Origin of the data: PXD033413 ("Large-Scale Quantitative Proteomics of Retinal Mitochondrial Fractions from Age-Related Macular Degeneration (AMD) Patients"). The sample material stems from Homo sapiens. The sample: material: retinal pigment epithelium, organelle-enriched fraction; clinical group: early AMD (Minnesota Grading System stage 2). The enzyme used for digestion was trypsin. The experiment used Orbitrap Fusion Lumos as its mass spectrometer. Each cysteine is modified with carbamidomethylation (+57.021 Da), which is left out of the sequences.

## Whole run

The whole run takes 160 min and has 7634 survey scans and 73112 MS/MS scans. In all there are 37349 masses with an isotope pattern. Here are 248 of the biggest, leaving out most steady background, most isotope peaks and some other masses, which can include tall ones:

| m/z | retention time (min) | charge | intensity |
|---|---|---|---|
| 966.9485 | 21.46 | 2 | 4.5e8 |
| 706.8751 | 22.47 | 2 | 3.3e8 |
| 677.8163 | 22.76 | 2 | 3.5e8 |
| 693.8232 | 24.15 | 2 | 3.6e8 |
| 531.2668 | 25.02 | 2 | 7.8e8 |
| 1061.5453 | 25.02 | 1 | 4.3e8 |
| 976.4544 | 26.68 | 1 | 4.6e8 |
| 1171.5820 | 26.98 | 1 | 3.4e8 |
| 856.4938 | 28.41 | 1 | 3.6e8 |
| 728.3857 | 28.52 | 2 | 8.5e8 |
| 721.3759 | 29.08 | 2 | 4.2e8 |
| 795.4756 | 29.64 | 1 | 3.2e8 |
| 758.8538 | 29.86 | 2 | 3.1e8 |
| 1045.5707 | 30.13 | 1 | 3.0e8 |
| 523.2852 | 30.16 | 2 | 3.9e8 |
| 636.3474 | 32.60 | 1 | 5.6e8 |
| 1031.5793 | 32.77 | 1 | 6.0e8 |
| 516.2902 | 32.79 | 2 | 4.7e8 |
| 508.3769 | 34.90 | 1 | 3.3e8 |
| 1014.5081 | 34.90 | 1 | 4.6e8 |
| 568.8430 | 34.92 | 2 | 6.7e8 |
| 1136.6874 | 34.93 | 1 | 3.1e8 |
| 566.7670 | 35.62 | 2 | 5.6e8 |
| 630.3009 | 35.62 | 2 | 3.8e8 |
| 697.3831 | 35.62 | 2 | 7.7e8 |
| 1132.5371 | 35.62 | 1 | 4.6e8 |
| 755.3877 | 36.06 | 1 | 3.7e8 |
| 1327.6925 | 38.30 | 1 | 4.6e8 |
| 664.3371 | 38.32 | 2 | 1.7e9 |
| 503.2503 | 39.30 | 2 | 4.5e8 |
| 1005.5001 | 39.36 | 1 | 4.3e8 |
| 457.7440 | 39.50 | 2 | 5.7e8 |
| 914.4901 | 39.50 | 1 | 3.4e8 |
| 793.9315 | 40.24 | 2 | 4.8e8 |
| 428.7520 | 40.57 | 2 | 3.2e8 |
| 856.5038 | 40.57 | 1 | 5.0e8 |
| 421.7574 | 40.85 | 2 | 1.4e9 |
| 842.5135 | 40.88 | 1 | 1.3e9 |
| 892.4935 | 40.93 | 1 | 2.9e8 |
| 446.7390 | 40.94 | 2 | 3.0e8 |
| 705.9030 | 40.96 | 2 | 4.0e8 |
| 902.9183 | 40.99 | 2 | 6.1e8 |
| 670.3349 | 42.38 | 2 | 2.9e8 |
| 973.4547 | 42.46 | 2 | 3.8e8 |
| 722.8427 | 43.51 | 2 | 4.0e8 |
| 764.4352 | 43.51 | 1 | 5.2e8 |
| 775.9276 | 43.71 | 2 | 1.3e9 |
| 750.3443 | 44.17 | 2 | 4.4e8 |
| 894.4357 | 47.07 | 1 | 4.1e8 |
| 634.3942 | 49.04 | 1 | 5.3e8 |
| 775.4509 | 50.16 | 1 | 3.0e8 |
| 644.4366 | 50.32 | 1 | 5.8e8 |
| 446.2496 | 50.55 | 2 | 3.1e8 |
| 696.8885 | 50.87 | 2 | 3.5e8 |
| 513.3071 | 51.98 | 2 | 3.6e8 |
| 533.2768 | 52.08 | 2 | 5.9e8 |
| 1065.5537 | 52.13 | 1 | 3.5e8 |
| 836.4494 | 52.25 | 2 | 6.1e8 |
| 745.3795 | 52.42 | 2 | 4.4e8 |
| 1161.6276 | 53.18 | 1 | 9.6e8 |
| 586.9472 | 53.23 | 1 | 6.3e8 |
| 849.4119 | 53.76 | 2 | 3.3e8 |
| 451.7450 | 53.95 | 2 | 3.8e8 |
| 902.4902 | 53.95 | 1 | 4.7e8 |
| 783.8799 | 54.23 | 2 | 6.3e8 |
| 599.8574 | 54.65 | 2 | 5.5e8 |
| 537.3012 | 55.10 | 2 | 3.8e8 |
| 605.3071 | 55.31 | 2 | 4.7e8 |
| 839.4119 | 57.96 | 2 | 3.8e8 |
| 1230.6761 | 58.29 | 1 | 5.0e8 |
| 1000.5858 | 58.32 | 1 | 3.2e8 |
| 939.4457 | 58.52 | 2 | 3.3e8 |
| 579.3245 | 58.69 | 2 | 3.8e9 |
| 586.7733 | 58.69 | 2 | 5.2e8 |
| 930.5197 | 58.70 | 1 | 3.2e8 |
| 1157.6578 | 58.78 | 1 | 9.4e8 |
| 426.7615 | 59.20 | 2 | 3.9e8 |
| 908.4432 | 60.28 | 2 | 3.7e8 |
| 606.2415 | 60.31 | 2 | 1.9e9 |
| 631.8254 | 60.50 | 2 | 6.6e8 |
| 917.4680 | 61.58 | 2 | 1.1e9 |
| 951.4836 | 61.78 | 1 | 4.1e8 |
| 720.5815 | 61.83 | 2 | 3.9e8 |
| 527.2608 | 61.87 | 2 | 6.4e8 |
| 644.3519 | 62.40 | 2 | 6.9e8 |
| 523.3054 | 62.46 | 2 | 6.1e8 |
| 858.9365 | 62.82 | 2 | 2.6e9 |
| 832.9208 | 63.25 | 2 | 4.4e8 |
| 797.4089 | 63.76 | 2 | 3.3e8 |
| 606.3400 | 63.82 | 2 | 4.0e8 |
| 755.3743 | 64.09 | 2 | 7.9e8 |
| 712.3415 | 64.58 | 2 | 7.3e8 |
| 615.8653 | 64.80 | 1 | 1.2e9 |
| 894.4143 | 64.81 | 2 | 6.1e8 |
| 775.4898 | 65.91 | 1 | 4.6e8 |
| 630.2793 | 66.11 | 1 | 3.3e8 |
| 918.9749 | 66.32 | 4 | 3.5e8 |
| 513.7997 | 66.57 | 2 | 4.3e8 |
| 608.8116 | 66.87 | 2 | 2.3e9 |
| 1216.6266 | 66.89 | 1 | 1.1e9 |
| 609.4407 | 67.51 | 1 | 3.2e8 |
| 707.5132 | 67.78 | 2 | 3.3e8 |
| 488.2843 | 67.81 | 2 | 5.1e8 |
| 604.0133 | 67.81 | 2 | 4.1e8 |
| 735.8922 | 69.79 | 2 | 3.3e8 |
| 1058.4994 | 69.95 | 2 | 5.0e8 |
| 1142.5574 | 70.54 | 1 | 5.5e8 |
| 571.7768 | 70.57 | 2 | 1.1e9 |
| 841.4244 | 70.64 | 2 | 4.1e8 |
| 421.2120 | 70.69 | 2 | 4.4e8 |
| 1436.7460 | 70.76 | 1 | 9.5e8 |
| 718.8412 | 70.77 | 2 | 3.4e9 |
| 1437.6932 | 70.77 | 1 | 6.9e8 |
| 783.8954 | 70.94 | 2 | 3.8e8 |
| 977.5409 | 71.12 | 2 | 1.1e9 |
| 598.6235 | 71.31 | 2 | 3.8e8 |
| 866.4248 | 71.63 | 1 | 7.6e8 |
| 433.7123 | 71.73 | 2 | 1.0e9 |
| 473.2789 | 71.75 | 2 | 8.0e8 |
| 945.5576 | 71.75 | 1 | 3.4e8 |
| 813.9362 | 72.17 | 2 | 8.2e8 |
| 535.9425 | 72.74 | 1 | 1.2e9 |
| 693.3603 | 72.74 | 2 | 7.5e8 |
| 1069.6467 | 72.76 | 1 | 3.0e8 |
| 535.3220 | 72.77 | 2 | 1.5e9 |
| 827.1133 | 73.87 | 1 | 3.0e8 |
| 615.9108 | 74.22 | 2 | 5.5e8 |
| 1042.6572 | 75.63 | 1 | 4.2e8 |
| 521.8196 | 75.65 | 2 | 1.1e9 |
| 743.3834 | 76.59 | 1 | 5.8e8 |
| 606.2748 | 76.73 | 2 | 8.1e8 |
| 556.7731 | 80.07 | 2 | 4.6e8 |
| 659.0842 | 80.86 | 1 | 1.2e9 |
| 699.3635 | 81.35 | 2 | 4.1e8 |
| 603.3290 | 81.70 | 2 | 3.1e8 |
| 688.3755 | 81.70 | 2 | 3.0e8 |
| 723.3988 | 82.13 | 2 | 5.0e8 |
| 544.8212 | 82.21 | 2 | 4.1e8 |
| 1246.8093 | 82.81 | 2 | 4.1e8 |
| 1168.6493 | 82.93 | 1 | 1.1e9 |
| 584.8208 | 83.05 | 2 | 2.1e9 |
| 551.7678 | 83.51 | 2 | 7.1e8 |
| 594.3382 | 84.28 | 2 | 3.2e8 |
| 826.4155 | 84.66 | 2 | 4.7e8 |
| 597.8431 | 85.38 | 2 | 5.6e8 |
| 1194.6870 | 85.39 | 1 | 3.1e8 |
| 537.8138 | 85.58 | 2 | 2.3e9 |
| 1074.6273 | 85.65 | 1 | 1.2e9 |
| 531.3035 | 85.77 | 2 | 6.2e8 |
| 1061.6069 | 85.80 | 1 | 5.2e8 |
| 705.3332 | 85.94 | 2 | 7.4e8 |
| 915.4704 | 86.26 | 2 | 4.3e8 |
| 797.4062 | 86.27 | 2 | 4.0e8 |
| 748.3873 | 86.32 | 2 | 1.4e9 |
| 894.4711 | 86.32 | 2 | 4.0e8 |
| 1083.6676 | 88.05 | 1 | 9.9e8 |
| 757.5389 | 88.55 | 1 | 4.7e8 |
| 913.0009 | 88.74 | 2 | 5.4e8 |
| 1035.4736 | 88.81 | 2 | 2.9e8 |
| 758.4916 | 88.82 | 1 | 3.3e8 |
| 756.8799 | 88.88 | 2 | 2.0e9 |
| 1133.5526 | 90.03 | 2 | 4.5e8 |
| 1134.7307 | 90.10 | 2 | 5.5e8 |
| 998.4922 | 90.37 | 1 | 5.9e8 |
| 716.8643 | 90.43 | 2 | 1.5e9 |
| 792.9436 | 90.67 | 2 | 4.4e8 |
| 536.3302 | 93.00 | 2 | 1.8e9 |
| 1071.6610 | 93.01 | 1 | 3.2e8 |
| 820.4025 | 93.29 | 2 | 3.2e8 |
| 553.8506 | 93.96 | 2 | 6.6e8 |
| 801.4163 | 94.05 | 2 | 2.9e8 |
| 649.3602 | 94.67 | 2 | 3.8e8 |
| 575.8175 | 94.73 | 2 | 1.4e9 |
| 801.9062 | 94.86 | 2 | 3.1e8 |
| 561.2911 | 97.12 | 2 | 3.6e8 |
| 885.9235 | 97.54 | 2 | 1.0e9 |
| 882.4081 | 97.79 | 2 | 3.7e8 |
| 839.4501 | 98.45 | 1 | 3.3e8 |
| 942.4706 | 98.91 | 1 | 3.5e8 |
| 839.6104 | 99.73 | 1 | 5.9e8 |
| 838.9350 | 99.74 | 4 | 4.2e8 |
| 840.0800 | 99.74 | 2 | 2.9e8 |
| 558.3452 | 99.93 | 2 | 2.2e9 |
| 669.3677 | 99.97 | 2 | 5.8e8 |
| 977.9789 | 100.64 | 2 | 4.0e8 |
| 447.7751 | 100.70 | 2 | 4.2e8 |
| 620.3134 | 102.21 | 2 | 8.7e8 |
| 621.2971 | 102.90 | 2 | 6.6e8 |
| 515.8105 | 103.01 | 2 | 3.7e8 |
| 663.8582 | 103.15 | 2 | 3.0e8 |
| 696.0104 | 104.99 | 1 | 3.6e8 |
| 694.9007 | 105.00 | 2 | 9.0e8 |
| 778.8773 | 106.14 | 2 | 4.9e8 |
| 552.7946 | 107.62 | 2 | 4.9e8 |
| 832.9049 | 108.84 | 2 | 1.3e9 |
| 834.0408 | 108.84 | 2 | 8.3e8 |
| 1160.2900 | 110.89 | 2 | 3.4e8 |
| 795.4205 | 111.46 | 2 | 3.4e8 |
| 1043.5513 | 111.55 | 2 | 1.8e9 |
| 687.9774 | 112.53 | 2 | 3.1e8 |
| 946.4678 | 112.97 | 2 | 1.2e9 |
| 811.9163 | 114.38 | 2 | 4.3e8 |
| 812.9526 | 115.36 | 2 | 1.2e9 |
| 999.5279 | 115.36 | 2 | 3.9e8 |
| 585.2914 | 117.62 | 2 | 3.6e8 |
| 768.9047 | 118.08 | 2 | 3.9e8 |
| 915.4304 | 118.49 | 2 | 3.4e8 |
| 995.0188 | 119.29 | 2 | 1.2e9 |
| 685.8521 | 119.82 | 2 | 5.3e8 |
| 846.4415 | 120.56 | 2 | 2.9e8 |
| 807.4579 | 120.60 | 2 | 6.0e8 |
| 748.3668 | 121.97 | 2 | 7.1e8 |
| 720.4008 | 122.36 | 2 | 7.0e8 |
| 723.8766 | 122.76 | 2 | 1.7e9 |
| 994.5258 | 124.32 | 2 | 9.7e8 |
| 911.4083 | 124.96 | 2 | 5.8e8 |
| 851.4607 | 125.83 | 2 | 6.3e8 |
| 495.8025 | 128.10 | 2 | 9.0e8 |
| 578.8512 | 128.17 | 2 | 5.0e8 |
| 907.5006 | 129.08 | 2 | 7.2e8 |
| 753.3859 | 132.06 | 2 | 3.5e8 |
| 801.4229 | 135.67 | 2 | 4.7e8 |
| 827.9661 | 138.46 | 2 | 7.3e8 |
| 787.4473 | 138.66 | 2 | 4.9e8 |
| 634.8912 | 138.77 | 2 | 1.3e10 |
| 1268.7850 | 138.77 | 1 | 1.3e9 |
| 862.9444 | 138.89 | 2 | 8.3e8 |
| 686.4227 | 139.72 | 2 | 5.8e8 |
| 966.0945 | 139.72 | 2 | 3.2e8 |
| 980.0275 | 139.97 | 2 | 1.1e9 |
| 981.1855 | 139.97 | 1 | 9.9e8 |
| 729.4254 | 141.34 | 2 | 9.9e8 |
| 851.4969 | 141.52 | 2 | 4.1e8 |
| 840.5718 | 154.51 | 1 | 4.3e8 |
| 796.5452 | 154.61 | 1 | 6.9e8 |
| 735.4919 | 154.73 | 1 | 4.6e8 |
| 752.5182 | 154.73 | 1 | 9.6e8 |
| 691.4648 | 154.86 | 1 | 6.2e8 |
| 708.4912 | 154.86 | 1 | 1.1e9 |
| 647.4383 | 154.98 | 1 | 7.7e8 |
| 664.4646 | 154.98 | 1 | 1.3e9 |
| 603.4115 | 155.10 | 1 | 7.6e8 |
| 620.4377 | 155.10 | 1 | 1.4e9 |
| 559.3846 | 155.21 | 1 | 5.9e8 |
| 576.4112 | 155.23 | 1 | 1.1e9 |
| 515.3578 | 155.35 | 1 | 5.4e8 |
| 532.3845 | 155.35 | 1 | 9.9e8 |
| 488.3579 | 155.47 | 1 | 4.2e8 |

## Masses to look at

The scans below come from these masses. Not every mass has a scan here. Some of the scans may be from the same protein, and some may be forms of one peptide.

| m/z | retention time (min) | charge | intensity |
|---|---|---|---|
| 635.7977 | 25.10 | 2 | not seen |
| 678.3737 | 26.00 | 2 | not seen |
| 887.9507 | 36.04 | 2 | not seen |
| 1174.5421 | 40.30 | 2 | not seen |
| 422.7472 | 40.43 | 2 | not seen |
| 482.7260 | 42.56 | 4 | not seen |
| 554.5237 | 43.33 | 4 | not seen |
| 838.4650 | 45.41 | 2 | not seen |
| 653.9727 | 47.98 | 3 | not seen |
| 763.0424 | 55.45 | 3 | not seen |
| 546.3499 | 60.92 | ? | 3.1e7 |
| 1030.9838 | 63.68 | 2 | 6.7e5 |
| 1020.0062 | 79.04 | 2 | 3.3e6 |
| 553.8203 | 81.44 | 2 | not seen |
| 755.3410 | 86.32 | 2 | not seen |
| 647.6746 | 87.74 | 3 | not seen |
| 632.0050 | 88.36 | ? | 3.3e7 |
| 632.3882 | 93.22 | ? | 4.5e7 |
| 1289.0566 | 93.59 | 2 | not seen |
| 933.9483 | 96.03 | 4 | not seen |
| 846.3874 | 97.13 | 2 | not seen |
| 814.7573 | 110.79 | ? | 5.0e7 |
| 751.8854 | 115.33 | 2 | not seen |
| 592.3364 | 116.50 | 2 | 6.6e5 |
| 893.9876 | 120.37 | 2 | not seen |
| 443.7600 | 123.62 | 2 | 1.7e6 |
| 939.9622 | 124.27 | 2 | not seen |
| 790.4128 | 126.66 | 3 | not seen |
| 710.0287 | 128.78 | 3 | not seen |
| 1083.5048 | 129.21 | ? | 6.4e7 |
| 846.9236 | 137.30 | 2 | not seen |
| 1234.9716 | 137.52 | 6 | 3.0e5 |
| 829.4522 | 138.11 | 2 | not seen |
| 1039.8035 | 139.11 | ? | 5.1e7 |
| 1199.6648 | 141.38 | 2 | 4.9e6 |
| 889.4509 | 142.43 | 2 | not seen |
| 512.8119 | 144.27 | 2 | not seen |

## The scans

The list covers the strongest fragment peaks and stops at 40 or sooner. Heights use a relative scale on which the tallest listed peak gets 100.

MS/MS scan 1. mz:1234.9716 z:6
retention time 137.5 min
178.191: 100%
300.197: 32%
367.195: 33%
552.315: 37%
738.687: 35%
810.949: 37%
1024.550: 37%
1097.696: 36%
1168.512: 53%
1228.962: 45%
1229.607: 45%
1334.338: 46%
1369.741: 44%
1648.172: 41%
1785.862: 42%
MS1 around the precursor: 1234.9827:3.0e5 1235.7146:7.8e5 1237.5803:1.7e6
ID: unidentified

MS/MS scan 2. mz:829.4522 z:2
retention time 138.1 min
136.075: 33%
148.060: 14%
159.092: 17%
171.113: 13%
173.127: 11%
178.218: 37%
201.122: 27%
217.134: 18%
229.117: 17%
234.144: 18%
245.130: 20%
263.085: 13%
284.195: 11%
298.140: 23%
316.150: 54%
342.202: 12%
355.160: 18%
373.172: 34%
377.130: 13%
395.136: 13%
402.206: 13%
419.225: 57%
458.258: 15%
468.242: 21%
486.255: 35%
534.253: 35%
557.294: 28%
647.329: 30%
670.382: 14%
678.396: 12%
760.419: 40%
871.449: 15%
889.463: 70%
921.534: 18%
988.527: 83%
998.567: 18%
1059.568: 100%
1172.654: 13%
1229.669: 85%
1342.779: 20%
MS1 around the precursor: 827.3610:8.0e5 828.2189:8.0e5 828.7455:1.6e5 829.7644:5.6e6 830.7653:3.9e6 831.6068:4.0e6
ID: ISDLGLAVELLDGQSK [almost certain, 99%]
From: Rhodopsin kinase GRK1 (GRK1, Q15835)
Ion assignments: 171.11 -> LG internal | 173.13 -> a2 | 201.12 -> b2 | 229.12 -> DL internal | 234.14 -> y2 | 284.20 -> LGL internal | 298.14 -> b3-H2O | 316.15 -> b3 | 342.20 -> VEL internal | 373.17 -> SDLG internal | 419.23 -> y4 | 458.26 -> a5 | 468.24 -> b5-H2O | 486.26 -> b5 | 534.25 -> y5 | 647.33 -> y6 | 670.38 -> b7 | 760.42 -> y7 | 871.45 -> y8-H2O | 889.46 -> y8 | 988.53 -> y9 | 1059.57 -> y10 | 1172.65 -> y11 | 1229.67 -> y12

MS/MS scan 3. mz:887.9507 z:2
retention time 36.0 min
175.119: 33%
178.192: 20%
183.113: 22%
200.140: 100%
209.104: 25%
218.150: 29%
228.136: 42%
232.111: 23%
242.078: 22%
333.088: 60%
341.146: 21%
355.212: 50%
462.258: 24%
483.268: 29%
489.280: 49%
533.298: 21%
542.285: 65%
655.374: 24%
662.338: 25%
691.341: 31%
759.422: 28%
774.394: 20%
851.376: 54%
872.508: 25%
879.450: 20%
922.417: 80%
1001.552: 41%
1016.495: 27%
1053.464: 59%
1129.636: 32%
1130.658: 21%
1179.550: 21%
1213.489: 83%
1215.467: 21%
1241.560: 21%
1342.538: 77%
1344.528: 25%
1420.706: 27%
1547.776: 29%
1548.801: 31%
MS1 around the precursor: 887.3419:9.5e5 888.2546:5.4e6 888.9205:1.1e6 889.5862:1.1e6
ID: NLSDSEKELYIQHAK [almost certain, 99%]
From: Transcription factor A, mitochondrial (TFAM, Q00059)
Ion assignments: 200.14 -> a2 | 218.15 -> y2 | 228.14 -> b2 | 355.21 -> y3 | 483.27 -> y4 | 759.42 -> y6 | 774.39 -> y13++ | 872.51 -> y7 | 879.45 -> precursor-NH3++ | 1001.55 -> y8 | 1016.50 -> b9 | 1129.64 -> y9 | 1179.55 -> b10 | 1420.71 -> b12 | 1547.78 -> y13
Likely co-fragmented peptide: GDCVECMACSDNTVR, charge 2, m/z 887.33; its peaks: 175.12 -> y1 | 333.09 -> b3 | 489.28 -> y4 | 691.34 -> y6 | 851.38 -> y7 | 922.42 -> y8 | 1213.49 -> y10

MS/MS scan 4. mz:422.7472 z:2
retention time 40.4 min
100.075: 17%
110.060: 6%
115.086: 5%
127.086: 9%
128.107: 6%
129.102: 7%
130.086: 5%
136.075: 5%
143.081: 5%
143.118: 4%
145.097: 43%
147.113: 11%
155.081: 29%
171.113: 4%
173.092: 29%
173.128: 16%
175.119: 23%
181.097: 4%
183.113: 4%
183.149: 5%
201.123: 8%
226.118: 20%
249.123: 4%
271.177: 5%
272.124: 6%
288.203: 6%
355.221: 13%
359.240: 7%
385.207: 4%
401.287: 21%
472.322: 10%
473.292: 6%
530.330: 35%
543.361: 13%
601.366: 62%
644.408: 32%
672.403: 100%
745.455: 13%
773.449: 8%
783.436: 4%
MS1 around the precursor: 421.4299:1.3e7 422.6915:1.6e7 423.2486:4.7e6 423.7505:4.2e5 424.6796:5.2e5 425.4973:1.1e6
ID: ATAAELLR [almost certain, 99%]
From: Retinol dehydrogenase 14 (RDH14, Q9HBH5)
Ion assignments: 115.09 -> AA-CO internal | 143.08 -> AA internal | 145.10 -> a2 | 155.08 -> b2-H2O | 173.09 -> b2 | 175.12 -> y1 | 226.12 -> b3-H2O | 271.18 -> y2-NH3 | 272.12 -> AAE internal | 288.20 -> y2 | 385.21 -> AAEL internal | 401.29 -> y3 | 530.33 -> y4 | 601.37 -> y5 | 672.40 -> y6 | 773.45 -> y7

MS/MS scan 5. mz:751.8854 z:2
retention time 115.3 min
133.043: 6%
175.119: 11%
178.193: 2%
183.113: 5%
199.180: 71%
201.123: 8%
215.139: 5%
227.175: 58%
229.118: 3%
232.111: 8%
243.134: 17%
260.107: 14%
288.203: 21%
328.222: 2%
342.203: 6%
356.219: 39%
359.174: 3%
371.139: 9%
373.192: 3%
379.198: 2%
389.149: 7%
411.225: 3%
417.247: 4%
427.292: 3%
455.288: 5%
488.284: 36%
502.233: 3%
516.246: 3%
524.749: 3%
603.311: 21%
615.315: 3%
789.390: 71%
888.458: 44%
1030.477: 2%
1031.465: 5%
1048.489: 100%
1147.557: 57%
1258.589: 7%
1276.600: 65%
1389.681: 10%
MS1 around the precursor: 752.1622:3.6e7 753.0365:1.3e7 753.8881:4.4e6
ID: ILEVCVWDAELR [almost certain, 99%]
From: DnaJ homolog subfamily C member 3 (DNAJC3, Q13217)
Ion assignments: 133.04 -> immonium C(cam) | 175.12 -> y1 | 199.18 -> a2 | 201.12 -> EV-CO internal | 215.14 -> LE-CO internal | 227.18 -> b2 | 229.12 -> EV internal | 232.11 -> VC-CO internal | 243.13 -> LE internal | 260.11 -> VC internal | 288.20 -> y2 | 328.22 -> a3 | 342.20 -> LEV internal | 356.22 -> b3 | 359.17 -> VCV internal | 371.14 -> EVC-H2O internal | 389.15 -> EVC internal | 417.25 -> y3 | 427.29 -> a4 | 455.29 -> b4 | 488.28 -> y4 | 502.23 -> LEVC internal | 524.75 -> y8++ | 603.31 -> y5 | 615.32 -> b5 | 789.39 -> y6 | 888.46 -> y7 | 1030.48 -> y8-H2O | 1031.47 -> y8-NH3 | 1048.49 -> y8 | 1147.56 -> y9 | 1258.59 -> y10-H2O | 1276.60 -> y10 | 1389.68 -> y11

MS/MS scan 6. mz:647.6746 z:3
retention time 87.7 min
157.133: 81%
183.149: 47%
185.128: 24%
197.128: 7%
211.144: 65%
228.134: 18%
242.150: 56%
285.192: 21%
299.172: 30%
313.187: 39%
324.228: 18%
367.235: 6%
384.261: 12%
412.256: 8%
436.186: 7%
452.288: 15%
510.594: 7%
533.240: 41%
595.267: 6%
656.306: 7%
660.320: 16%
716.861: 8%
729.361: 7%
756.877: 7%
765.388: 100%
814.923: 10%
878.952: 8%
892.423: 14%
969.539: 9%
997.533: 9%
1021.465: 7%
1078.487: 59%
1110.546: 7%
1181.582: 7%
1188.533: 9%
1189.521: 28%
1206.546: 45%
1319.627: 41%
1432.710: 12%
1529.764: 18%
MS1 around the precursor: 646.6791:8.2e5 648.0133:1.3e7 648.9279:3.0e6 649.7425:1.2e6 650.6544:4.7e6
ID: no reliable match

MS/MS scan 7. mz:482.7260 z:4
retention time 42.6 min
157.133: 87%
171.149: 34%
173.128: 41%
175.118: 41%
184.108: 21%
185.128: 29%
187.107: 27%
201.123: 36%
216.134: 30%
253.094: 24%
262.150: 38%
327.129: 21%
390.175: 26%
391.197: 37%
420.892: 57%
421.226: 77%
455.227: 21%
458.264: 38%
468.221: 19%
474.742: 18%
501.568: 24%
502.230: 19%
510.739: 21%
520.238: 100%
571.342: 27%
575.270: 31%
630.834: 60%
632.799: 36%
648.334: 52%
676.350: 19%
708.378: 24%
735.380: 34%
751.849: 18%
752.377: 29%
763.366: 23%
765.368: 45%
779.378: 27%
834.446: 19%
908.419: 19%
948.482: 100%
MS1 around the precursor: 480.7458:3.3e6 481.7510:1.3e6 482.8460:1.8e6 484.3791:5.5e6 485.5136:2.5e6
ID: GTAD[Dehydrated]VTHDLQEMKEESR [about even, 60%]; or GT[Dehydrated]ADVTHDLQEMKEESR [less likely, 30%]
The peaks do not settle the modification site.
From: Solute carrier family 2, facilitated glucose transporter member 1 (SLC2A1, P11166)
Ion assignments (best match): 175.12 -> y1 | 262.15 -> y2 | 327.13 -> b4 | 390.18 -> b8++ | 391.20 -> y3 | 501.57 -> y12+++ | 502.23 -> y4-H2O | 510.74 -> b10++ | 520.24 -> y4 | 575.27 -> b11++ | 632.80 -> y10++ | 648.33 -> y5 | 751.85 -> y12++ | 779.38 -> y6 | 908.42 -> y7

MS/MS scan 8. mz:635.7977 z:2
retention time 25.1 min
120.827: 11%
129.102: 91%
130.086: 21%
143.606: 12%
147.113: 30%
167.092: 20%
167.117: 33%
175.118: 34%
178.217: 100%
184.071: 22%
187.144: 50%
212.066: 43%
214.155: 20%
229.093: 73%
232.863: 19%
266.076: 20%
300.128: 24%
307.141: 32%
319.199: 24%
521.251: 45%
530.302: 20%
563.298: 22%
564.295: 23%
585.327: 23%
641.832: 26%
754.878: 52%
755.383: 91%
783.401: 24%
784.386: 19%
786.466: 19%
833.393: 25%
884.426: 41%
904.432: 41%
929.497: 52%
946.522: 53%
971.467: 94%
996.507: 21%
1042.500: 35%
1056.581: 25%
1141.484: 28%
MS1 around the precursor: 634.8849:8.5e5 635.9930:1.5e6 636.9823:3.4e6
ID: NNASTSYDVTAK [almost certain, 99%]
From: Ribosomal protein uL3-like (RPL3L, Q92901)
Ion assignments: 129.10 -> y1-H2O | 130.09 -> y1-NH3 | 147.11 -> y1 | 212.07 -> b2-NH3 | 229.09 -> b2 | 300.13 -> b3 | 319.20 -> y3 | 783.40 -> y7 | 884.43 -> y8 | 971.47 -> y9 | 1042.50 -> y10

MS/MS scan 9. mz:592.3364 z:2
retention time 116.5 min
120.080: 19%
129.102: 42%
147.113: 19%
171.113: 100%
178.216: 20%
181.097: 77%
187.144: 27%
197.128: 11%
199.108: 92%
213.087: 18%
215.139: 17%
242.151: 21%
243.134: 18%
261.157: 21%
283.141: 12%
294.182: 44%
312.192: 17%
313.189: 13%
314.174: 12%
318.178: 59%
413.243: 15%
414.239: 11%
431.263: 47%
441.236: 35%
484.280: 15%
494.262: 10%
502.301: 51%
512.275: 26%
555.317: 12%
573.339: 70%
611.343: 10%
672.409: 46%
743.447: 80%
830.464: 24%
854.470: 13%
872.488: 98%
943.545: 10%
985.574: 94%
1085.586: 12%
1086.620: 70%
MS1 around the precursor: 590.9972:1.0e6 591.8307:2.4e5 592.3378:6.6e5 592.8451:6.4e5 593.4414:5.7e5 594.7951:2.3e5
ID: PTLEAVAALGNK [almost certain, 99%]
From: Interleukin enhancer-binding factor 2 (ILF2, Q12905)
Ion assignments: 129.10 -> y1-H2O | 147.11 -> y1 | 171.11 -> a2 | 181.10 -> b2-H2O | 187.14 -> TL-CO internal | 197.13 -> TL-H2O internal | 199.11 -> b2 | 215.14 -> TL internal | 242.15 -> AVA internal | 243.13 -> LE internal | 261.16 -> y2 | 294.18 -> b3-H2O | 312.19 -> b3 | 313.19 -> AVAA internal | 314.17 -> LEA internal | 318.18 -> y3 | 413.24 -> a4 | 414.24 -> y4-NH3 | 431.26 -> y4 | 441.24 -> b4 | 484.28 -> y10-H2O++ | 494.26 -> b5-H2O | 502.30 -> y5 | 512.28 -> b5 | 573.34 -> y6 | 611.34 -> b6 | 672.41 -> y7 | 743.45 -> y8 | 854.47 -> y9-H2O | 872.49 -> y9 | 985.57 -> y10 | 1086.62 -> y11

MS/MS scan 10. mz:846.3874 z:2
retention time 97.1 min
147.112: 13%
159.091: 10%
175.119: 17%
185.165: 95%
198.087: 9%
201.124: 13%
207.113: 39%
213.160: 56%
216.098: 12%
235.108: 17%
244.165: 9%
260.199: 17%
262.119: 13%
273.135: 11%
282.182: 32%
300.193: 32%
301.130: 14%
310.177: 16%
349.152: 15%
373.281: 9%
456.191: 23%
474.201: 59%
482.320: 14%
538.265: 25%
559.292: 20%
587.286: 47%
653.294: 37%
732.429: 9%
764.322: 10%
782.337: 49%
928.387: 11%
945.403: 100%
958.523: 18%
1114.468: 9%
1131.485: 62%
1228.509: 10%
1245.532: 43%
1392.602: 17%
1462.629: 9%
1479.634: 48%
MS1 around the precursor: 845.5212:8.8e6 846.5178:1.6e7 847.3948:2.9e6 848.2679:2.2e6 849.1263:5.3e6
ID: VLSFNWYEDNNYK [almost certain, 99%]
From: Retinal-specific phospholipid-transporting ATPase ABCA4 (ABCA4, P78363)
Ion assignments: 147.11 -> y1 | 159.09 -> immonium W | 185.17 -> a2 | 201.12 -> LS internal | 207.11 -> SF-CO internal | 213.16 -> b2 | 235.11 -> SF internal | 262.12 -> FN internal | 273.14 -> NW-CO internal | 282.18 -> b3-H2O | 300.19 -> b3 | 301.13 -> NW internal | 310.18 -> y2 | 349.15 -> SFN internal | 538.27 -> y4 | 653.29 -> y5 | 764.32 -> y6-H2O | 782.34 -> y6 | 928.39 -> y7-NH3 | 945.40 -> y7 | 1114.47 -> y8-NH3 | 1131.49 -> y8 | 1228.51 -> y9-NH3 | 1245.53 -> y9 | 1392.60 -> y10 | 1462.63 -> y11-NH3 | 1479.63 -> y11

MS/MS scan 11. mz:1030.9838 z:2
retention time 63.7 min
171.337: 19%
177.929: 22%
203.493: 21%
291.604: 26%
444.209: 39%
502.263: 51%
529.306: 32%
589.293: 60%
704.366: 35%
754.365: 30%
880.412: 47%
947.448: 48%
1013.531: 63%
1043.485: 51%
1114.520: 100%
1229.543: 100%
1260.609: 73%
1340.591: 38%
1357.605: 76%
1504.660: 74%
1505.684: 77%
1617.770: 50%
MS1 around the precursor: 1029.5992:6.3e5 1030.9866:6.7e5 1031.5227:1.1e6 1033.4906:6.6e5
ID: KAEDLFQDAYYQSPETR [almost certain, 99%]
From: Probable bifunctional dTTP/UTP pyrophosphatase/methyltransferase protein (ASMTL, O95671)
Ion assignments: 444.21 -> b4 | 502.26 -> y4 | 589.29 -> y5 | 704.37 -> b6 | 880.41 -> y7 | 947.45 -> b8 | 1043.49 -> y8 | 1114.52 -> y9 | 1229.54 -> y10 | 1340.59 -> y11-NH3 | 1357.61 -> y11 | 1504.66 -> y12 | 1617.77 -> y13

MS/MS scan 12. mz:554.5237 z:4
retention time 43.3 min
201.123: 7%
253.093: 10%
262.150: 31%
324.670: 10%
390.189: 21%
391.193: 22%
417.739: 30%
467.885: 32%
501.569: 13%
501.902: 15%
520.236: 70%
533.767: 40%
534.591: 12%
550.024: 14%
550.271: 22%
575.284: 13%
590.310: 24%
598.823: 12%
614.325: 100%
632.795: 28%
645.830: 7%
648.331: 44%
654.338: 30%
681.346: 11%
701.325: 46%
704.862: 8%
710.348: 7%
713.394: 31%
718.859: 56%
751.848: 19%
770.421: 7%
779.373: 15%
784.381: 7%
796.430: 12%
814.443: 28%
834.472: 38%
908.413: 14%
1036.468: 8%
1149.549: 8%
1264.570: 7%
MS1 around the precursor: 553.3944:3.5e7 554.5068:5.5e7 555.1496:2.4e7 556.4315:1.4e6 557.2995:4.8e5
ID: LRGTADVTHDLQEMKEESR [almost certain, 99%]
From: Solute carrier family 2, facilitated glucose transporter member 1 (SLC2A1, P11166)
Ion assignments: 201.12 -> VT internal | 253.09 -> HD internal | 262.15 -> y2 | 324.67 -> y5++ | 390.19 -> y6++ | 391.19 -> y3 | 467.89 -> y11+++ | 501.57 -> y12+++ | 501.90 -> y12+++ M+1 | 520.24 -> y4 | 533.77 -> b10++ | 534.59 -> y13+++ | 550.02 -> precursor-H2O++++ | 550.27 -> precursor-NH3++++ | 575.28 -> y9++ | 590.31 -> b11++ | 614.33 -> b6 | 632.80 -> y10++ | 645.83 -> b12-NH3++ | 648.33 -> y5 | 654.34 -> b12++ | 701.33 -> y11++ | 710.35 -> b13-NH3++ | 713.39 -> b7 | 718.86 -> b13++ | 751.85 -> y12++ | 779.37 -> y6 | 784.38 -> b14++ | 796.43 -> b8-H2O | 814.44 -> b8 | 908.41 -> y7 | 1036.47 -> y8 | 1149.55 -> y9

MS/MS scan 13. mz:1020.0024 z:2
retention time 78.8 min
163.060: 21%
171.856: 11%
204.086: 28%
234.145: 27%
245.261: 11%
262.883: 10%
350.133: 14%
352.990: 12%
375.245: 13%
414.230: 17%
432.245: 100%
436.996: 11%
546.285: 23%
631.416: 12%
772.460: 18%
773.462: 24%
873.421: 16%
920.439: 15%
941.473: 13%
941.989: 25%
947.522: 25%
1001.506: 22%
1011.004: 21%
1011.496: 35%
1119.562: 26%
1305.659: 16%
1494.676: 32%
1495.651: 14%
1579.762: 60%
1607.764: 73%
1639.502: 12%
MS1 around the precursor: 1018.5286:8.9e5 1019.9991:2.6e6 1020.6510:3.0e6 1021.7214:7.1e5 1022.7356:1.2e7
ID: RYPNVFGIGDCTNLPTSK [highly likely, 90%]
From: Sulfide:quinone oxidoreductase, mitochondrial (SQOR, Q9Y6N5)
Ion assignments: 234.15 -> y2 | 414.23 -> y4-H2O | 432.25 -> y4 | 1011.00 -> precursor-H2O++ | 1011.50 -> precursor-NH3++ | 1119.56 -> b10 | 1494.68 -> b13 | 1579.76 -> a14 | 1607.76 -> b14

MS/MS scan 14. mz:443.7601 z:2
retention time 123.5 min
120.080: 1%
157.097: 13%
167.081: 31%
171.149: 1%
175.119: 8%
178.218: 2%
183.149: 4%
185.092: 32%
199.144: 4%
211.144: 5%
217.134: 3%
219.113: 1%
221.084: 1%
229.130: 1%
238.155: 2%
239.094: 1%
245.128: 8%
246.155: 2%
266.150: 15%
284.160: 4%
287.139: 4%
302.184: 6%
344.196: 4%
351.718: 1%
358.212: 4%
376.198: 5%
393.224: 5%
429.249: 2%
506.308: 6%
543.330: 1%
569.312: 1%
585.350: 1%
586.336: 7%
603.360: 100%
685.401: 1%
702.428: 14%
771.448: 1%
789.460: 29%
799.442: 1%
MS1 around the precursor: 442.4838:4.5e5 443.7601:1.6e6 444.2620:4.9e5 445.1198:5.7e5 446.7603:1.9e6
ID: PSVPLFAR [almost certain, 99%]
From: Cytochrome P450 4V2 (CYP4V2, Q6ZWL3)
Ion assignments: 120.08 -> immonium F | 157.10 -> a2 | 167.08 -> b2-H2O | 175.12 -> y1 | 183.15 -> PL-CO internal | 185.09 -> b2 | 211.14 -> PL internal | 219.11 -> FA internal | 229.13 -> y2-NH3 | 246.16 -> y2 | 266.15 -> b3-H2O | 284.16 -> b3 | 302.18 -> y5++ | 351.72 -> y6++ | 358.21 -> PLF internal | 376.20 -> y3-NH3 | 393.22 -> y3 | 429.25 -> PLFA internal | 506.31 -> y4 | 586.34 -> y5-NH3 | 603.36 -> y5 | 685.40 -> y6-NH3 | 702.43 -> y6 | 771.45 -> y7-H2O | 789.46 -> y7

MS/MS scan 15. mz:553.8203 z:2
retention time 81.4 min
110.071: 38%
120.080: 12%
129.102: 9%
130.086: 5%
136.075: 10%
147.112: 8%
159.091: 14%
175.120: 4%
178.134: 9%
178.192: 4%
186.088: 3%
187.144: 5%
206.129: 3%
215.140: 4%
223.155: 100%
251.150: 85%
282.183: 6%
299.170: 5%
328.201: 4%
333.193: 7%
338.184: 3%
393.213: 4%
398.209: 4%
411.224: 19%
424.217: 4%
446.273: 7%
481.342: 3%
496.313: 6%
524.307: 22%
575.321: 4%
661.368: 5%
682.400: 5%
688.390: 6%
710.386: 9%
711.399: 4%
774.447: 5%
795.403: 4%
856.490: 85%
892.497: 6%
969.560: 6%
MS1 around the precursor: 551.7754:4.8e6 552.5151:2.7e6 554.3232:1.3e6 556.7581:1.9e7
ID: HLPALELWK [almost certain, 99%]
From: Rhodopsin kinase GRK1 (GRK1, Q15835)
Ion assignments: 110.07 -> immonium H | 129.10 -> y1-H2O | 130.09 -> y1-NH3 | 147.11 -> y1 | 159.09 -> immonium W | 223.16 -> a2 | 251.15 -> b2 | 282.18 -> LPA internal | 333.19 -> y2 | 411.22 -> PALE internal | 446.27 -> y3 | 524.31 -> PALEL internal | 575.32 -> y4 | 661.37 -> b6 | 688.39 -> y5 | 710.39 -> PALELW internal | 774.45 -> b7 | 856.49 -> y7 | 969.56 -> y8

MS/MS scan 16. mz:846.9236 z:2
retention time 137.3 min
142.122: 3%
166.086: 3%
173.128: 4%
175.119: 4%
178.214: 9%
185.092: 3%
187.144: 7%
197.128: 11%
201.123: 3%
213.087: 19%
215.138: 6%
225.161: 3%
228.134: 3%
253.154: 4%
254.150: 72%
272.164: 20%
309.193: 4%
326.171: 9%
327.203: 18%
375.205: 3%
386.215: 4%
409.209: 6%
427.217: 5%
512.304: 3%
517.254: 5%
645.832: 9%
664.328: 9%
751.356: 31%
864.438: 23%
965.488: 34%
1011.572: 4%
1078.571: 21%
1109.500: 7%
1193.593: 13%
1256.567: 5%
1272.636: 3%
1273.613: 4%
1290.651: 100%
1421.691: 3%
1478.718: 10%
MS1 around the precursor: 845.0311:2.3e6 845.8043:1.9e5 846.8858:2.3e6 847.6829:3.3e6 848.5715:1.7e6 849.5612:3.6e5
ID: LTGMPDLTLSFMNPR [almost certain, 99%]
From: AP-3 complex subunit mu-2 (AP3M2, P53677)
Ion assignments: 173.13 -> LS-CO internal | 175.12 -> y1 | 185.09 -> PD-CO internal | 187.14 -> a2 | 197.13 -> b2-H2O | 201.12 -> LS internal | 213.09 -> PD internal | 215.14 -> b2 | 254.15 -> b3-H2O | 272.16 -> b3 | 326.17 -> PDL internal | 386.22 -> y3 | 427.22 -> PDLT internal | 517.25 -> y4 | 645.83 -> y11++ | 664.33 -> y5 | 751.36 -> y6 | 864.44 -> y7 | 965.49 -> y8 | 1078.57 -> y9 | 1193.59 -> y10 | 1272.64 -> y11-H2O | 1273.61 -> y11-NH3 | 1290.65 -> y11 | 1421.69 -> b13 | 1478.72 -> y13

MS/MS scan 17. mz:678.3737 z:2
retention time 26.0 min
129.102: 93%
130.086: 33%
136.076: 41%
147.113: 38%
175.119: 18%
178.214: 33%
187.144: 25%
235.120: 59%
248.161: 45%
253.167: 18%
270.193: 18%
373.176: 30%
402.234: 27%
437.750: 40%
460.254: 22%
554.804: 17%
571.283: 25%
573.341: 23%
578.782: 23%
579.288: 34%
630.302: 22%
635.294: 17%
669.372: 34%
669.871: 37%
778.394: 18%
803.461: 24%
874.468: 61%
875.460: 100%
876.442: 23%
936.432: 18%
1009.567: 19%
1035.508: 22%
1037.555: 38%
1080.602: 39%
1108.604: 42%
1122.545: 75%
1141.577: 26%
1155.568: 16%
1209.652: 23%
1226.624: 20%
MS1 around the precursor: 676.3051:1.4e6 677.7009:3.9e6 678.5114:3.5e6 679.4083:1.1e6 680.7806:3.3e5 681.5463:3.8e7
ID: LRHPLGEAYATK [almost certain, 99%]
From: Haloacid dehalogenase-like hydrolase domain-containing protein 3 (HDHD3, Q9BSH5)
Ion assignments: 129.10 -> y1-H2O | 130.09 -> y1-NH3 | 136.08 -> immonium Y | 147.11 -> y1 | 248.16 -> y2 | 253.17 -> b2-NH3 | 270.19 -> b2 | 402.23 -> b7++ | 437.75 -> b8++ | 554.80 -> b10++ | 669.37 -> precursor-H2O++ | 669.87 -> precursor-NH3++ | 803.46 -> b7 | 1009.57 -> a9 | 1037.56 -> b9 | 1080.60 -> a10 | 1108.60 -> b10 | 1209.65 -> b11

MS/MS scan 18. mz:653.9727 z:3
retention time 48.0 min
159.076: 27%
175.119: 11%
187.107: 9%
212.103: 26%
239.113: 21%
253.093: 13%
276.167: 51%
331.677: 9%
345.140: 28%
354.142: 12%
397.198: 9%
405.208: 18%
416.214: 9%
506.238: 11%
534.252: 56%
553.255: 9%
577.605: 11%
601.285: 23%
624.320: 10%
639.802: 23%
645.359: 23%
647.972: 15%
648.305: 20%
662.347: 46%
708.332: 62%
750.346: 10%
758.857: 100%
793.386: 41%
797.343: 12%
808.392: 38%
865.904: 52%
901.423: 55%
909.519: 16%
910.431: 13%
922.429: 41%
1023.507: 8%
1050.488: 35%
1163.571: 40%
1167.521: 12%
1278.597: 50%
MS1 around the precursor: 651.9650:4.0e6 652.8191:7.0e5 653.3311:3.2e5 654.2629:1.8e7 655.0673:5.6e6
ID: GTADVTHDLQEMKEE[Methyl]SR [about even, 50%]; or GTADVTHDLQEMKEESR[Methyl] [less likely, 30%]
The peaks do not settle the modification site.
From: Solute carrier family 2, facilitated glucose transporter member 1 (SLC2A1, P11166), if the peptide is right
Ion assignments (best match): 159.08 -> b2 | 175.12 -> y1 | 212.10 -> b3-H2O | 239.11 -> TH internal | 253.09 -> HD internal | 331.68 -> y5++ | 345.14 -> b4 | 354.14 -> THD internal | 397.20 -> y6++ | 405.21 -> y3 | 534.25 -> y4 | 577.61 -> y14+++ | 601.29 -> y15+++ | 639.80 -> y10++ | 647.97 -> precursor-H2O+++ | 648.31 -> precursor-H2O+++ M+1 | 662.35 -> y5 | 708.33 -> y11++ | 750.35 -> y12-NH3++ | 758.86 -> y12++ | 793.39 -> y6 | 797.34 -> b8 | 808.39 -> y13++ | 865.90 -> y14++ | 901.42 -> y15++ | 910.43 -> b9 | 922.43 -> y7 | 1050.49 -> y8 | 1163.57 -> y9 | 1167.52 -> b11 | 1278.60 -> y10

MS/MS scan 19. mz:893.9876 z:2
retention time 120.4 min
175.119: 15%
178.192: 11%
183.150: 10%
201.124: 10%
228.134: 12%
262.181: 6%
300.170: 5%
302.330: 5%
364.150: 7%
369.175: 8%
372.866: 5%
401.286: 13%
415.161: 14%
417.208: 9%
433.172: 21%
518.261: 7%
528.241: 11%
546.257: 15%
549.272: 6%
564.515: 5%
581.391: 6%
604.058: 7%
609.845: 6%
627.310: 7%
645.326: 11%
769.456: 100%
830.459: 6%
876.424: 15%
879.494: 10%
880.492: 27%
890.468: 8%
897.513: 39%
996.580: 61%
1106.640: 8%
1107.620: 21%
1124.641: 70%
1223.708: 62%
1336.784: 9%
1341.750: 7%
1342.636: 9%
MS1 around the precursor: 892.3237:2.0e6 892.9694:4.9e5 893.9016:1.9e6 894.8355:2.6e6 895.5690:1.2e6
ID: ESFSLVQVQPGVDIIR [almost certain, 99%]
From: Large proline-rich protein BAG6 (BAG6, P46379)
Ion assignments: 175.12 -> y1 | 201.12 -> SL internal | 228.13 -> VQ internal | 364.15 -> b3 | 369.18 -> PGVD internal | 401.29 -> y3 | 433.17 -> b4-H2O | 546.26 -> b5-H2O | 645.33 -> b6-H2O | 769.46 -> y7 | 880.49 -> y8-NH3 | 890.47 -> b8 | 897.51 -> y8 | 996.58 -> y9 | 1106.64 -> y10-H2O | 1107.62 -> y10-NH3 | 1124.64 -> y10 | 1223.71 -> y11 | 1336.78 -> y12

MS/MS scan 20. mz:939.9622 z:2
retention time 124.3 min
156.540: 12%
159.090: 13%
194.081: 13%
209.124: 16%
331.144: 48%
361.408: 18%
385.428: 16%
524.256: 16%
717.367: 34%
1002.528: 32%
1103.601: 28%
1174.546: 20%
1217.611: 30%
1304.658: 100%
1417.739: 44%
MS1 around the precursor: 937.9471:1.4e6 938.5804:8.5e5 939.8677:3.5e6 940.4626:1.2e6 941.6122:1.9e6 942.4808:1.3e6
ID: AVCMLSNTTAIAE[Methyl]AWAR [less likely, 25%]; or AVCMLSNTTAIAEAWAR[Methyl] [less likely, 10%]
The peaks do not settle the modification site.
From: Tubulin alpha-1B chain (TUBA1B, P68363) (or a close relative), if the peptide is right
Ion assignments (best match): 159.09 -> immonium W | 331.14 -> b3 | 717.37 -> y6 | 1002.53 -> y9 | 1103.60 -> y10 | 1217.61 -> y11 | 1304.66 -> y12 | 1417.74 -> y13

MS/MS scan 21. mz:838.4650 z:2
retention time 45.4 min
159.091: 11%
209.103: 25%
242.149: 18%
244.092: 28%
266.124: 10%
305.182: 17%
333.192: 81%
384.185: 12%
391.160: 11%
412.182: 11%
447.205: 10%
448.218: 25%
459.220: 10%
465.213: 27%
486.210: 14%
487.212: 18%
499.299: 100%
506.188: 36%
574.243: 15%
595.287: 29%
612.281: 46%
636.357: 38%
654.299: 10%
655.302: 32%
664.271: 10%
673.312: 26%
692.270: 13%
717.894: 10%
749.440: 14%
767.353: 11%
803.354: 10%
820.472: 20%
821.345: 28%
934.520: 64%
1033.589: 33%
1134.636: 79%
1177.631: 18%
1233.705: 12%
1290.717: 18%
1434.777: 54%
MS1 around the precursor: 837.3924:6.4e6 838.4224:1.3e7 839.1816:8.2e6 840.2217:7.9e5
ID: LQGSGVTVNALHPGVAR [almost certain, 99%]
From: Retinol dehydrogenase 13 (RDH13, Q8NBN7)
Ion assignments: 242.15 -> b2 | 499.30 -> y5 | 636.36 -> y6 | 717.89 -> y15++ | 749.44 -> y7 | 820.47 -> y8 | 934.52 -> y9 | 1033.59 -> y10 | 1134.64 -> y11 | 1177.63 -> b12 | 1233.71 -> y12 | 1290.72 -> y13 | 1434.78 -> y15

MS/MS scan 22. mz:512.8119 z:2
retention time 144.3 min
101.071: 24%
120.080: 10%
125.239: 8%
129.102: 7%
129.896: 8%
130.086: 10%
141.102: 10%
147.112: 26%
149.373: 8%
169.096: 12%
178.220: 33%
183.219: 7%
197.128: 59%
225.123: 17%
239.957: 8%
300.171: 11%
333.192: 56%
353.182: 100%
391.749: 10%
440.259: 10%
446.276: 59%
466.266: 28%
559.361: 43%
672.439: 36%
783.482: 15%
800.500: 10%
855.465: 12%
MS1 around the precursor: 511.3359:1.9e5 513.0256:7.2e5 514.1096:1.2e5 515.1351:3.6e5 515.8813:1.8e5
ID: [Gln->pyro-Glu]-QIQLLLWK [about even, 50%]; or [Gln->pyro-Glu]-QLQLLLWK [about even, 50%]
Mass alone cannot separate the I and L versions.
From: Retinal-specific phospholipid-transporting ATPase ABCA4 (ABCA4, P78363) (or a close relative)
Ion assignments (best match): 101.07 -> immonium Q | 129.10 -> y1-H2O | 130.09 -> y1-NH3 | 147.11 -> y1 | 197.13 -> a2 | 225.12 -> b2 | 300.17 -> LW internal | 333.19 -> y2 | 353.18 -> b3 | 446.28 -> y3 | 466.27 -> b4 | 559.36 -> y4 | 672.44 -> y5 | 783.48 -> y6-NH3 | 800.50 -> y6

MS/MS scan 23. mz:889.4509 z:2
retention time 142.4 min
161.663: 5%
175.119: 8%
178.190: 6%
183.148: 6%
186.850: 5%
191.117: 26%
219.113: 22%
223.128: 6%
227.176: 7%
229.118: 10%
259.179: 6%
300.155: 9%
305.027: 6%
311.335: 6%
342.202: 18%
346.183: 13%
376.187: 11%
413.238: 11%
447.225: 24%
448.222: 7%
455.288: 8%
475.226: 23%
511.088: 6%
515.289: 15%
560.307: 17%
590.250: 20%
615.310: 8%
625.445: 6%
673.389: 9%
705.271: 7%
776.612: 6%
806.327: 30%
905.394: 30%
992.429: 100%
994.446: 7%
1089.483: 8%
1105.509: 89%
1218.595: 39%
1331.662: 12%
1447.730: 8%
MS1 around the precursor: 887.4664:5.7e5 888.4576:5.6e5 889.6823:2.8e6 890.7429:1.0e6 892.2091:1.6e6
ID: AFLDLLLSVTDDEGNR [almost certain, 99%]
From: Cytochrome P450 4V2 (CYP4V2, Q6ZWL3)
Ion assignments: 175.12 -> y1 | 191.12 -> a2 | 219.11 -> b2 | 227.18 -> LL internal | 229.12 -> LD internal | 342.20 -> LDL internal | 346.18 -> y3 | 376.19 -> FLD internal | 447.23 -> b4 | 455.29 -> LDLL internal | 475.23 -> y4 | 560.31 -> b5 | 590.25 -> y5 | 673.39 -> b6 | 806.33 -> y7 | 905.39 -> y8 | 992.43 -> y9 | 1105.51 -> y10 | 1218.60 -> y11

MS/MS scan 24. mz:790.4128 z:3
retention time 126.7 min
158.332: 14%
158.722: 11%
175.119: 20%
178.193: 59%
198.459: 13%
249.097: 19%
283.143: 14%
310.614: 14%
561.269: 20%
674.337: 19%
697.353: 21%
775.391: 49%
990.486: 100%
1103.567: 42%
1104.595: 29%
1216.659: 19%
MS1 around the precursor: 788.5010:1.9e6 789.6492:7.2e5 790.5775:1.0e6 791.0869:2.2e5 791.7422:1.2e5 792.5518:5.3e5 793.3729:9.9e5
ID: EKPGQVSEVAQLISQTLEQER [highly likely, 90%]
From: Neurabin-1 (PPP1R9A, Q9ULJ8)
Ion assignments: 175.12 -> y1 | 283.14 -> PGQ internal | 561.27 -> y4 | 674.34 -> y5 | 775.39 -> y6 | 990.49 -> y8 | 1103.57 -> y9 | 1216.66 -> y10

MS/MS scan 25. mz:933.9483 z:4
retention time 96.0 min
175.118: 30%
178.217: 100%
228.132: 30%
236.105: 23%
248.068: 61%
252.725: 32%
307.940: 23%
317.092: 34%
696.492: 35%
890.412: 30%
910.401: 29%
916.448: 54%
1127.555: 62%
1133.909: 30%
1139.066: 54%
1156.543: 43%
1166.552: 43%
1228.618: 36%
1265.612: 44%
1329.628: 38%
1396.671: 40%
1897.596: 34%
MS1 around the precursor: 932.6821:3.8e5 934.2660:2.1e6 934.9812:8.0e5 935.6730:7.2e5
ID: no confident match

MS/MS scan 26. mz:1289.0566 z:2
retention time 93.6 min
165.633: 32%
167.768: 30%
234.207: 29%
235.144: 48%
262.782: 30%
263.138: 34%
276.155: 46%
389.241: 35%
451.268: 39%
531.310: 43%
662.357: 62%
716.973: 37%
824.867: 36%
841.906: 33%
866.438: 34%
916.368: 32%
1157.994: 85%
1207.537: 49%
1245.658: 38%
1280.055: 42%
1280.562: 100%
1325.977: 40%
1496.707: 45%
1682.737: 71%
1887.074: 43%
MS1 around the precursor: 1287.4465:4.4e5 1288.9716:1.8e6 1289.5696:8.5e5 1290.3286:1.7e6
ID: YVGEGMEEGEFSEAREDMAALEK [highly likely, 90%]
From: Tubulin alpha-1B chain (TUBA1B, P68363) (or a close relative)
Ion assignments: 235.14 -> a2 | 263.14 -> b2 | 276.16 -> y2 | 389.24 -> y3 | 531.31 -> y5 | 662.36 -> y6 | 1157.99 -> y21++ | 1207.54 -> y22++ | 1280.06 -> precursor-H2O++ | 1280.56 -> precursor-NH3++ | 1496.71 -> y13 | 1682.74 -> y15

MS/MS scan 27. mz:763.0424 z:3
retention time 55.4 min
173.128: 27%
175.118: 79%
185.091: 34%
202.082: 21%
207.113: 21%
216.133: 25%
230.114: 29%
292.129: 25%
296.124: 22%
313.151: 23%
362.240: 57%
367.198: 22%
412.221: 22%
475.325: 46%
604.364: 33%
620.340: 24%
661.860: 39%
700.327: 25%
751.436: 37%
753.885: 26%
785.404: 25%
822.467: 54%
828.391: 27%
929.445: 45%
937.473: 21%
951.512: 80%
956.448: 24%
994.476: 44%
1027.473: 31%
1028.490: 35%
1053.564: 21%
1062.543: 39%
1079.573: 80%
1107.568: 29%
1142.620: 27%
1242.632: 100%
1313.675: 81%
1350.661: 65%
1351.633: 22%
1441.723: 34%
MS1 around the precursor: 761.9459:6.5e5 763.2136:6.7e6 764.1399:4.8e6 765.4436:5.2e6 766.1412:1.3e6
ID: QTTVSNSQQAYQEAFEISKK [almost certain, 99%]
From: 14-3-3 protein beta/alpha (YWHAB, P31946)
Ion assignments: 202.08 -> SN internal | 216.13 -> SK internal | 230.11 -> b2 | 292.13 -> YQ internal | 313.15 -> b3-H2O | 362.24 -> y3 | 412.22 -> b4-H2O | 475.33 -> y4 | 604.36 -> y5 | 700.33 -> b7-H2O | 751.44 -> y6 | 785.40 -> y13++ | 822.47 -> y7 | 828.39 -> b8-H2O | 929.45 -> y16++ | 951.51 -> y8 | 956.45 -> b9-H2O | 1027.47 -> b10-H2O | 1062.54 -> y9-NH3 | 1079.57 -> y9 | 1242.63 -> y10 | 1313.68 -> y11 | 1441.72 -> y12

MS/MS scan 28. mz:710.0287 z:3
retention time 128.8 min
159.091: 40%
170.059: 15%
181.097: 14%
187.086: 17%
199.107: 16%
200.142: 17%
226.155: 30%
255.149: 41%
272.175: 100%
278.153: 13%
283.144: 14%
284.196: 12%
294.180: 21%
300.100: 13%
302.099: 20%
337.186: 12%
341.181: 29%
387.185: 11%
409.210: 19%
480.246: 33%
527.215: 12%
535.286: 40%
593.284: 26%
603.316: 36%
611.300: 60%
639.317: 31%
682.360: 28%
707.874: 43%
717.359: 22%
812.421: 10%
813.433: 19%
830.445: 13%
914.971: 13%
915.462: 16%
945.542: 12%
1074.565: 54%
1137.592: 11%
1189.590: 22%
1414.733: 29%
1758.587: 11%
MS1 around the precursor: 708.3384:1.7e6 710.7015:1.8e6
ID: WIEDGIPKDPFLNPDLMK [highly likely, 90%]
From: Guanine nucleotide-binding protein G(I)/G(S)/G(O) subunit gamma-13 (GNG13, Q9P2W3)
Ion assignments: 159.09 -> immonium W | 226.16 -> PK internal | 272.18 -> a2 | 278.15 -> y2 | 302.10 -> EDG internal | 341.18 -> PKD internal | 603.32 -> y5 | 707.87 -> y12++ | 717.36 -> y6 | 830.45 -> y7 | 1074.57 -> y9 | 1189.59 -> y10 | 1414.73 -> y12

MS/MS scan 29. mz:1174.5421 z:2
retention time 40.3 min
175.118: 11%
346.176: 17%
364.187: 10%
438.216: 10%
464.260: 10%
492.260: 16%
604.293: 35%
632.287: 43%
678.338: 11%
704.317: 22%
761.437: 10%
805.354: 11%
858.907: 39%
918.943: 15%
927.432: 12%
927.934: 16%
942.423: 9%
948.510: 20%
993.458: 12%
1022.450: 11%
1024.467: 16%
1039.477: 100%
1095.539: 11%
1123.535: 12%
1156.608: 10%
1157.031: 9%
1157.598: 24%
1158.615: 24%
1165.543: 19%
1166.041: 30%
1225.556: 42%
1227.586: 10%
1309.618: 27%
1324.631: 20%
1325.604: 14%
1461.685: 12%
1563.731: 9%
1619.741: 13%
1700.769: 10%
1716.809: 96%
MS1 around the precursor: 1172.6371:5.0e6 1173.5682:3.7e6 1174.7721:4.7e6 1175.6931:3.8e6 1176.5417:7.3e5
ID: YSIMHPGTHVWPHTGPTNCR [almost certain, 99%]
From: Aspartyl/asparaginyl beta-hydroxylase (ASPH, Q12797)
Ion assignments: 175.12 -> y1 | 346.18 -> b3-H2O | 364.19 -> b3 | 492.26 -> PGTHV internal | 604.29 -> a5 | 632.29 -> b5 | 678.34 -> PGTHVW internal | 704.32 -> y6 | 858.91 -> y15++ | 927.43 -> y16++ | 927.93 -> y16++ M+1 | 942.42 -> y8 | 1022.45 -> y9-NH3 | 1024.47 -> b9 | 1039.48 -> y9 | 1095.54 -> a10 | 1123.54 -> b10 | 1165.54 -> precursor-H2O++ | 1166.04 -> precursor-NH3++ | 1225.56 -> y10 | 1309.62 -> b11 | 1324.63 -> y11 | 1461.69 -> y12 | 1619.74 -> y14 | 1716.81 -> y15

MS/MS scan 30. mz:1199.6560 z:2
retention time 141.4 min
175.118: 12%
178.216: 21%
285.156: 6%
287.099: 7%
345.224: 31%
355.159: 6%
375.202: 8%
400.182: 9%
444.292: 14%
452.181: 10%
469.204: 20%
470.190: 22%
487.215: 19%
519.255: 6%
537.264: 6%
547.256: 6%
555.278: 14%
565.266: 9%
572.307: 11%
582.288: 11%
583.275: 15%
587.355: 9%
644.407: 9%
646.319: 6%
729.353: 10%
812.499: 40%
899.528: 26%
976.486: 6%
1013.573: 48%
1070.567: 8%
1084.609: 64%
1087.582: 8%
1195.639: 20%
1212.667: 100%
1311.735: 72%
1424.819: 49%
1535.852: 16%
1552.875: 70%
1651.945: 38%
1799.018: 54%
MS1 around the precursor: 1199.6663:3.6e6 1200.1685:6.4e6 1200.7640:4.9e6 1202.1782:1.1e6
ID: SIDNGIFVQLVQANSPASLVGLR [almost certain, 99%]
From: Syntenin-1 (SDCBP, O00560)
Ion assignments: 175.12 -> y1 | 285.16 -> NGI internal | 287.10 -> DNG internal | 345.22 -> y3 | 375.20 -> FVQ internal | 400.18 -> IDNG internal | 444.29 -> y4 | 469.20 -> b5-H2O | 470.19 -> b5-NH3 | 487.22 -> b5 | 582.29 -> b6-H2O | 583.28 -> b6-NH3 | 644.41 -> y6 | 729.35 -> b7-H2O | 812.50 -> y8 | 899.53 -> y9 | 1013.57 -> y10 | 1084.61 -> y11 | 1087.58 -> b10 | 1195.64 -> y12-NH3 | 1212.67 -> y12 | 1311.74 -> y13 | 1424.82 -> y14 | 1535.85 -> y15-NH3 | 1552.88 -> y15 | 1651.95 -> y16 | 1799.02 -> y17

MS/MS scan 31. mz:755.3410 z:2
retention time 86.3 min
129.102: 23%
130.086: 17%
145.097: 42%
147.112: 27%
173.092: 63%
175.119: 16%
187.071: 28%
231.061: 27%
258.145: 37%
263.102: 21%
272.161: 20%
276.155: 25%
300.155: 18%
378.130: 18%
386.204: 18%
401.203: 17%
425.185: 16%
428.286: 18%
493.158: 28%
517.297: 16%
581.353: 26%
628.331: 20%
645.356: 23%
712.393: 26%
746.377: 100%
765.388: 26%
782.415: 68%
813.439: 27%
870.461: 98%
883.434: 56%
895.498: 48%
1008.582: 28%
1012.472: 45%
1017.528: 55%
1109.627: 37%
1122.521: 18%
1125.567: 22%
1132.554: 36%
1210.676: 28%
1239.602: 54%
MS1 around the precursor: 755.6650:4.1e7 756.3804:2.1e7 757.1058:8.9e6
ID: DDFDFGTMGHVIR [almost certain, 99%]
From: NAD(P) transhydrogenase, mitochondrial (NNT, Q13423)
Ion assignments: 175.12 -> y1 | 231.06 -> b2 | 378.13 -> b3 | 493.16 -> b4 | 581.35 -> y5 | 712.39 -> y6 | 813.44 -> y7 | 870.46 -> y8 | 1017.53 -> y9 | 1132.55 -> y10

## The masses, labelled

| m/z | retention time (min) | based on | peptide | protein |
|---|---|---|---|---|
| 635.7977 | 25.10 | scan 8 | NNASTSYDVTAK | RPL3L |
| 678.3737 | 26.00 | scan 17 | LRHPLGEAYATK | HDHD3 |
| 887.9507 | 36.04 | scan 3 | NLSDSEKELYIQHAK | TFAM |
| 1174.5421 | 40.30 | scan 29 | YSIMHPGTHVWPHTGPTNCR | ASPH |
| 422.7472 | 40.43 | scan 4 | ATAAELLR | RDH14 |
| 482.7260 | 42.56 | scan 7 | GTAD[Dehydrated]VTHDLQEMKEESR (site uncertain) | SLC2A1 |
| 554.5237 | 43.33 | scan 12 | LRGTADVTHDLQEMKEESR | SLC2A1 |
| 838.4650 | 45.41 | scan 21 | LQGSGVTVNALHPGVAR | RDH13 |
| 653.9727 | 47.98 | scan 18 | GTADVTHDLQEMKEE[Methyl]SR (only a guess) | SLC2A1, if the peptide is right |
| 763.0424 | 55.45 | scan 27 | QTTVSNSQQAYQEAFEISKK | YWHAB |
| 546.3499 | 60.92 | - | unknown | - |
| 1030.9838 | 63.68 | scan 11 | KAEDLFQDAYYQSPETR | ASMTL |
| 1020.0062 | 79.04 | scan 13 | RYPNVFGIGDCTNLPTSK | SQOR |
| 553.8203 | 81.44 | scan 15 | HLPALELWK | GRK1 |
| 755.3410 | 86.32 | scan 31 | DDFDFGTMGHVIR | NNT |
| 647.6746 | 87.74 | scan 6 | unknown | - |
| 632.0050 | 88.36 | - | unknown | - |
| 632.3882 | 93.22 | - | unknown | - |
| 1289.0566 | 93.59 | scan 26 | YVGEGMEEGEFSEAREDMAALEK | TUBA1B (or a close relative) |
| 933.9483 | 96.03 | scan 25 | unknown | - |
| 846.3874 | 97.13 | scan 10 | VLSFNWYEDNNYK | ABCA4 |
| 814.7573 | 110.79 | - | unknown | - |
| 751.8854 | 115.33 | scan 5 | ILEVCVWDAELR | DNAJC3 |
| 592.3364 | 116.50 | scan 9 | PTLEAVAALGNK | ILF2 |
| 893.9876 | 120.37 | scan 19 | ESFSLVQVQPGVDIIR | BAG6 |
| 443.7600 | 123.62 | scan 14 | PSVPLFAR | CYP4V2 |
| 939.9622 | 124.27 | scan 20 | AVCMLSNTTAIAE[Methyl]AWAR (only a guess) | TUBA1B (or a close relative), if the peptide is right |
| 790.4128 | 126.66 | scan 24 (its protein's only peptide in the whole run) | EKPGQVSEVAQLISQTLEQER | PPP1R9A (rests on one peptide) |
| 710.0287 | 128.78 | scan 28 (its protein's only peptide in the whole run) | WIEDGIPKDPFLNPDLMK | GNG13 (rests on one peptide) |
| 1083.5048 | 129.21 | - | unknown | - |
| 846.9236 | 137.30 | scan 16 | LTGMPDLTLSFMNPR | AP3M2 |
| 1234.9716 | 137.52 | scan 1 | unknown | - |
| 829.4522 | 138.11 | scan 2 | ISDLGLAVELLDGQSK | GRK1 |
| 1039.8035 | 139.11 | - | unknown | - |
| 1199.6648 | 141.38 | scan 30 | SIDNGIFVQLVQANSPASLVGLR | SDCBP |
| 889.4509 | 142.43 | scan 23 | AFLDLLLSVTDDEGNR | CYP4V2 |
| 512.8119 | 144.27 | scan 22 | [Gln->pyro-Glu]-QIQLLLWK (I or L uncertain) | ABCA4 (or a close relative) |

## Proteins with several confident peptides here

- Scans 2 and 15: 2 peptides of Rhodopsin kinase GRK1 (GRK1, Q15835). These scans cover residues 82-90 and 333-348 of its 563 residues.
- Scans 7 and 12: 2 peptides of Solute carrier family 2, facilitated glucose transporter member 1 (SLC2A1, P11166). These scans cover residues 231-249 of its 492 residues. Scan 18 may belong here too.
- Scans 10 and 22: 2 peptides of Retinal-specific phospholipid-transporting ATPase ABCA4 (ABCA4, P78363). These scans cover residues 6-13 and 334-346 of its 2273 residues. 1 of the peptides could also come from a close relative.
- Scans 14 and 23: 2 peptides of Cytochrome P450 4V2 (CYP4V2, Q6ZWL3). These scans cover residues 298-313 and 393-400 of its 525 residues.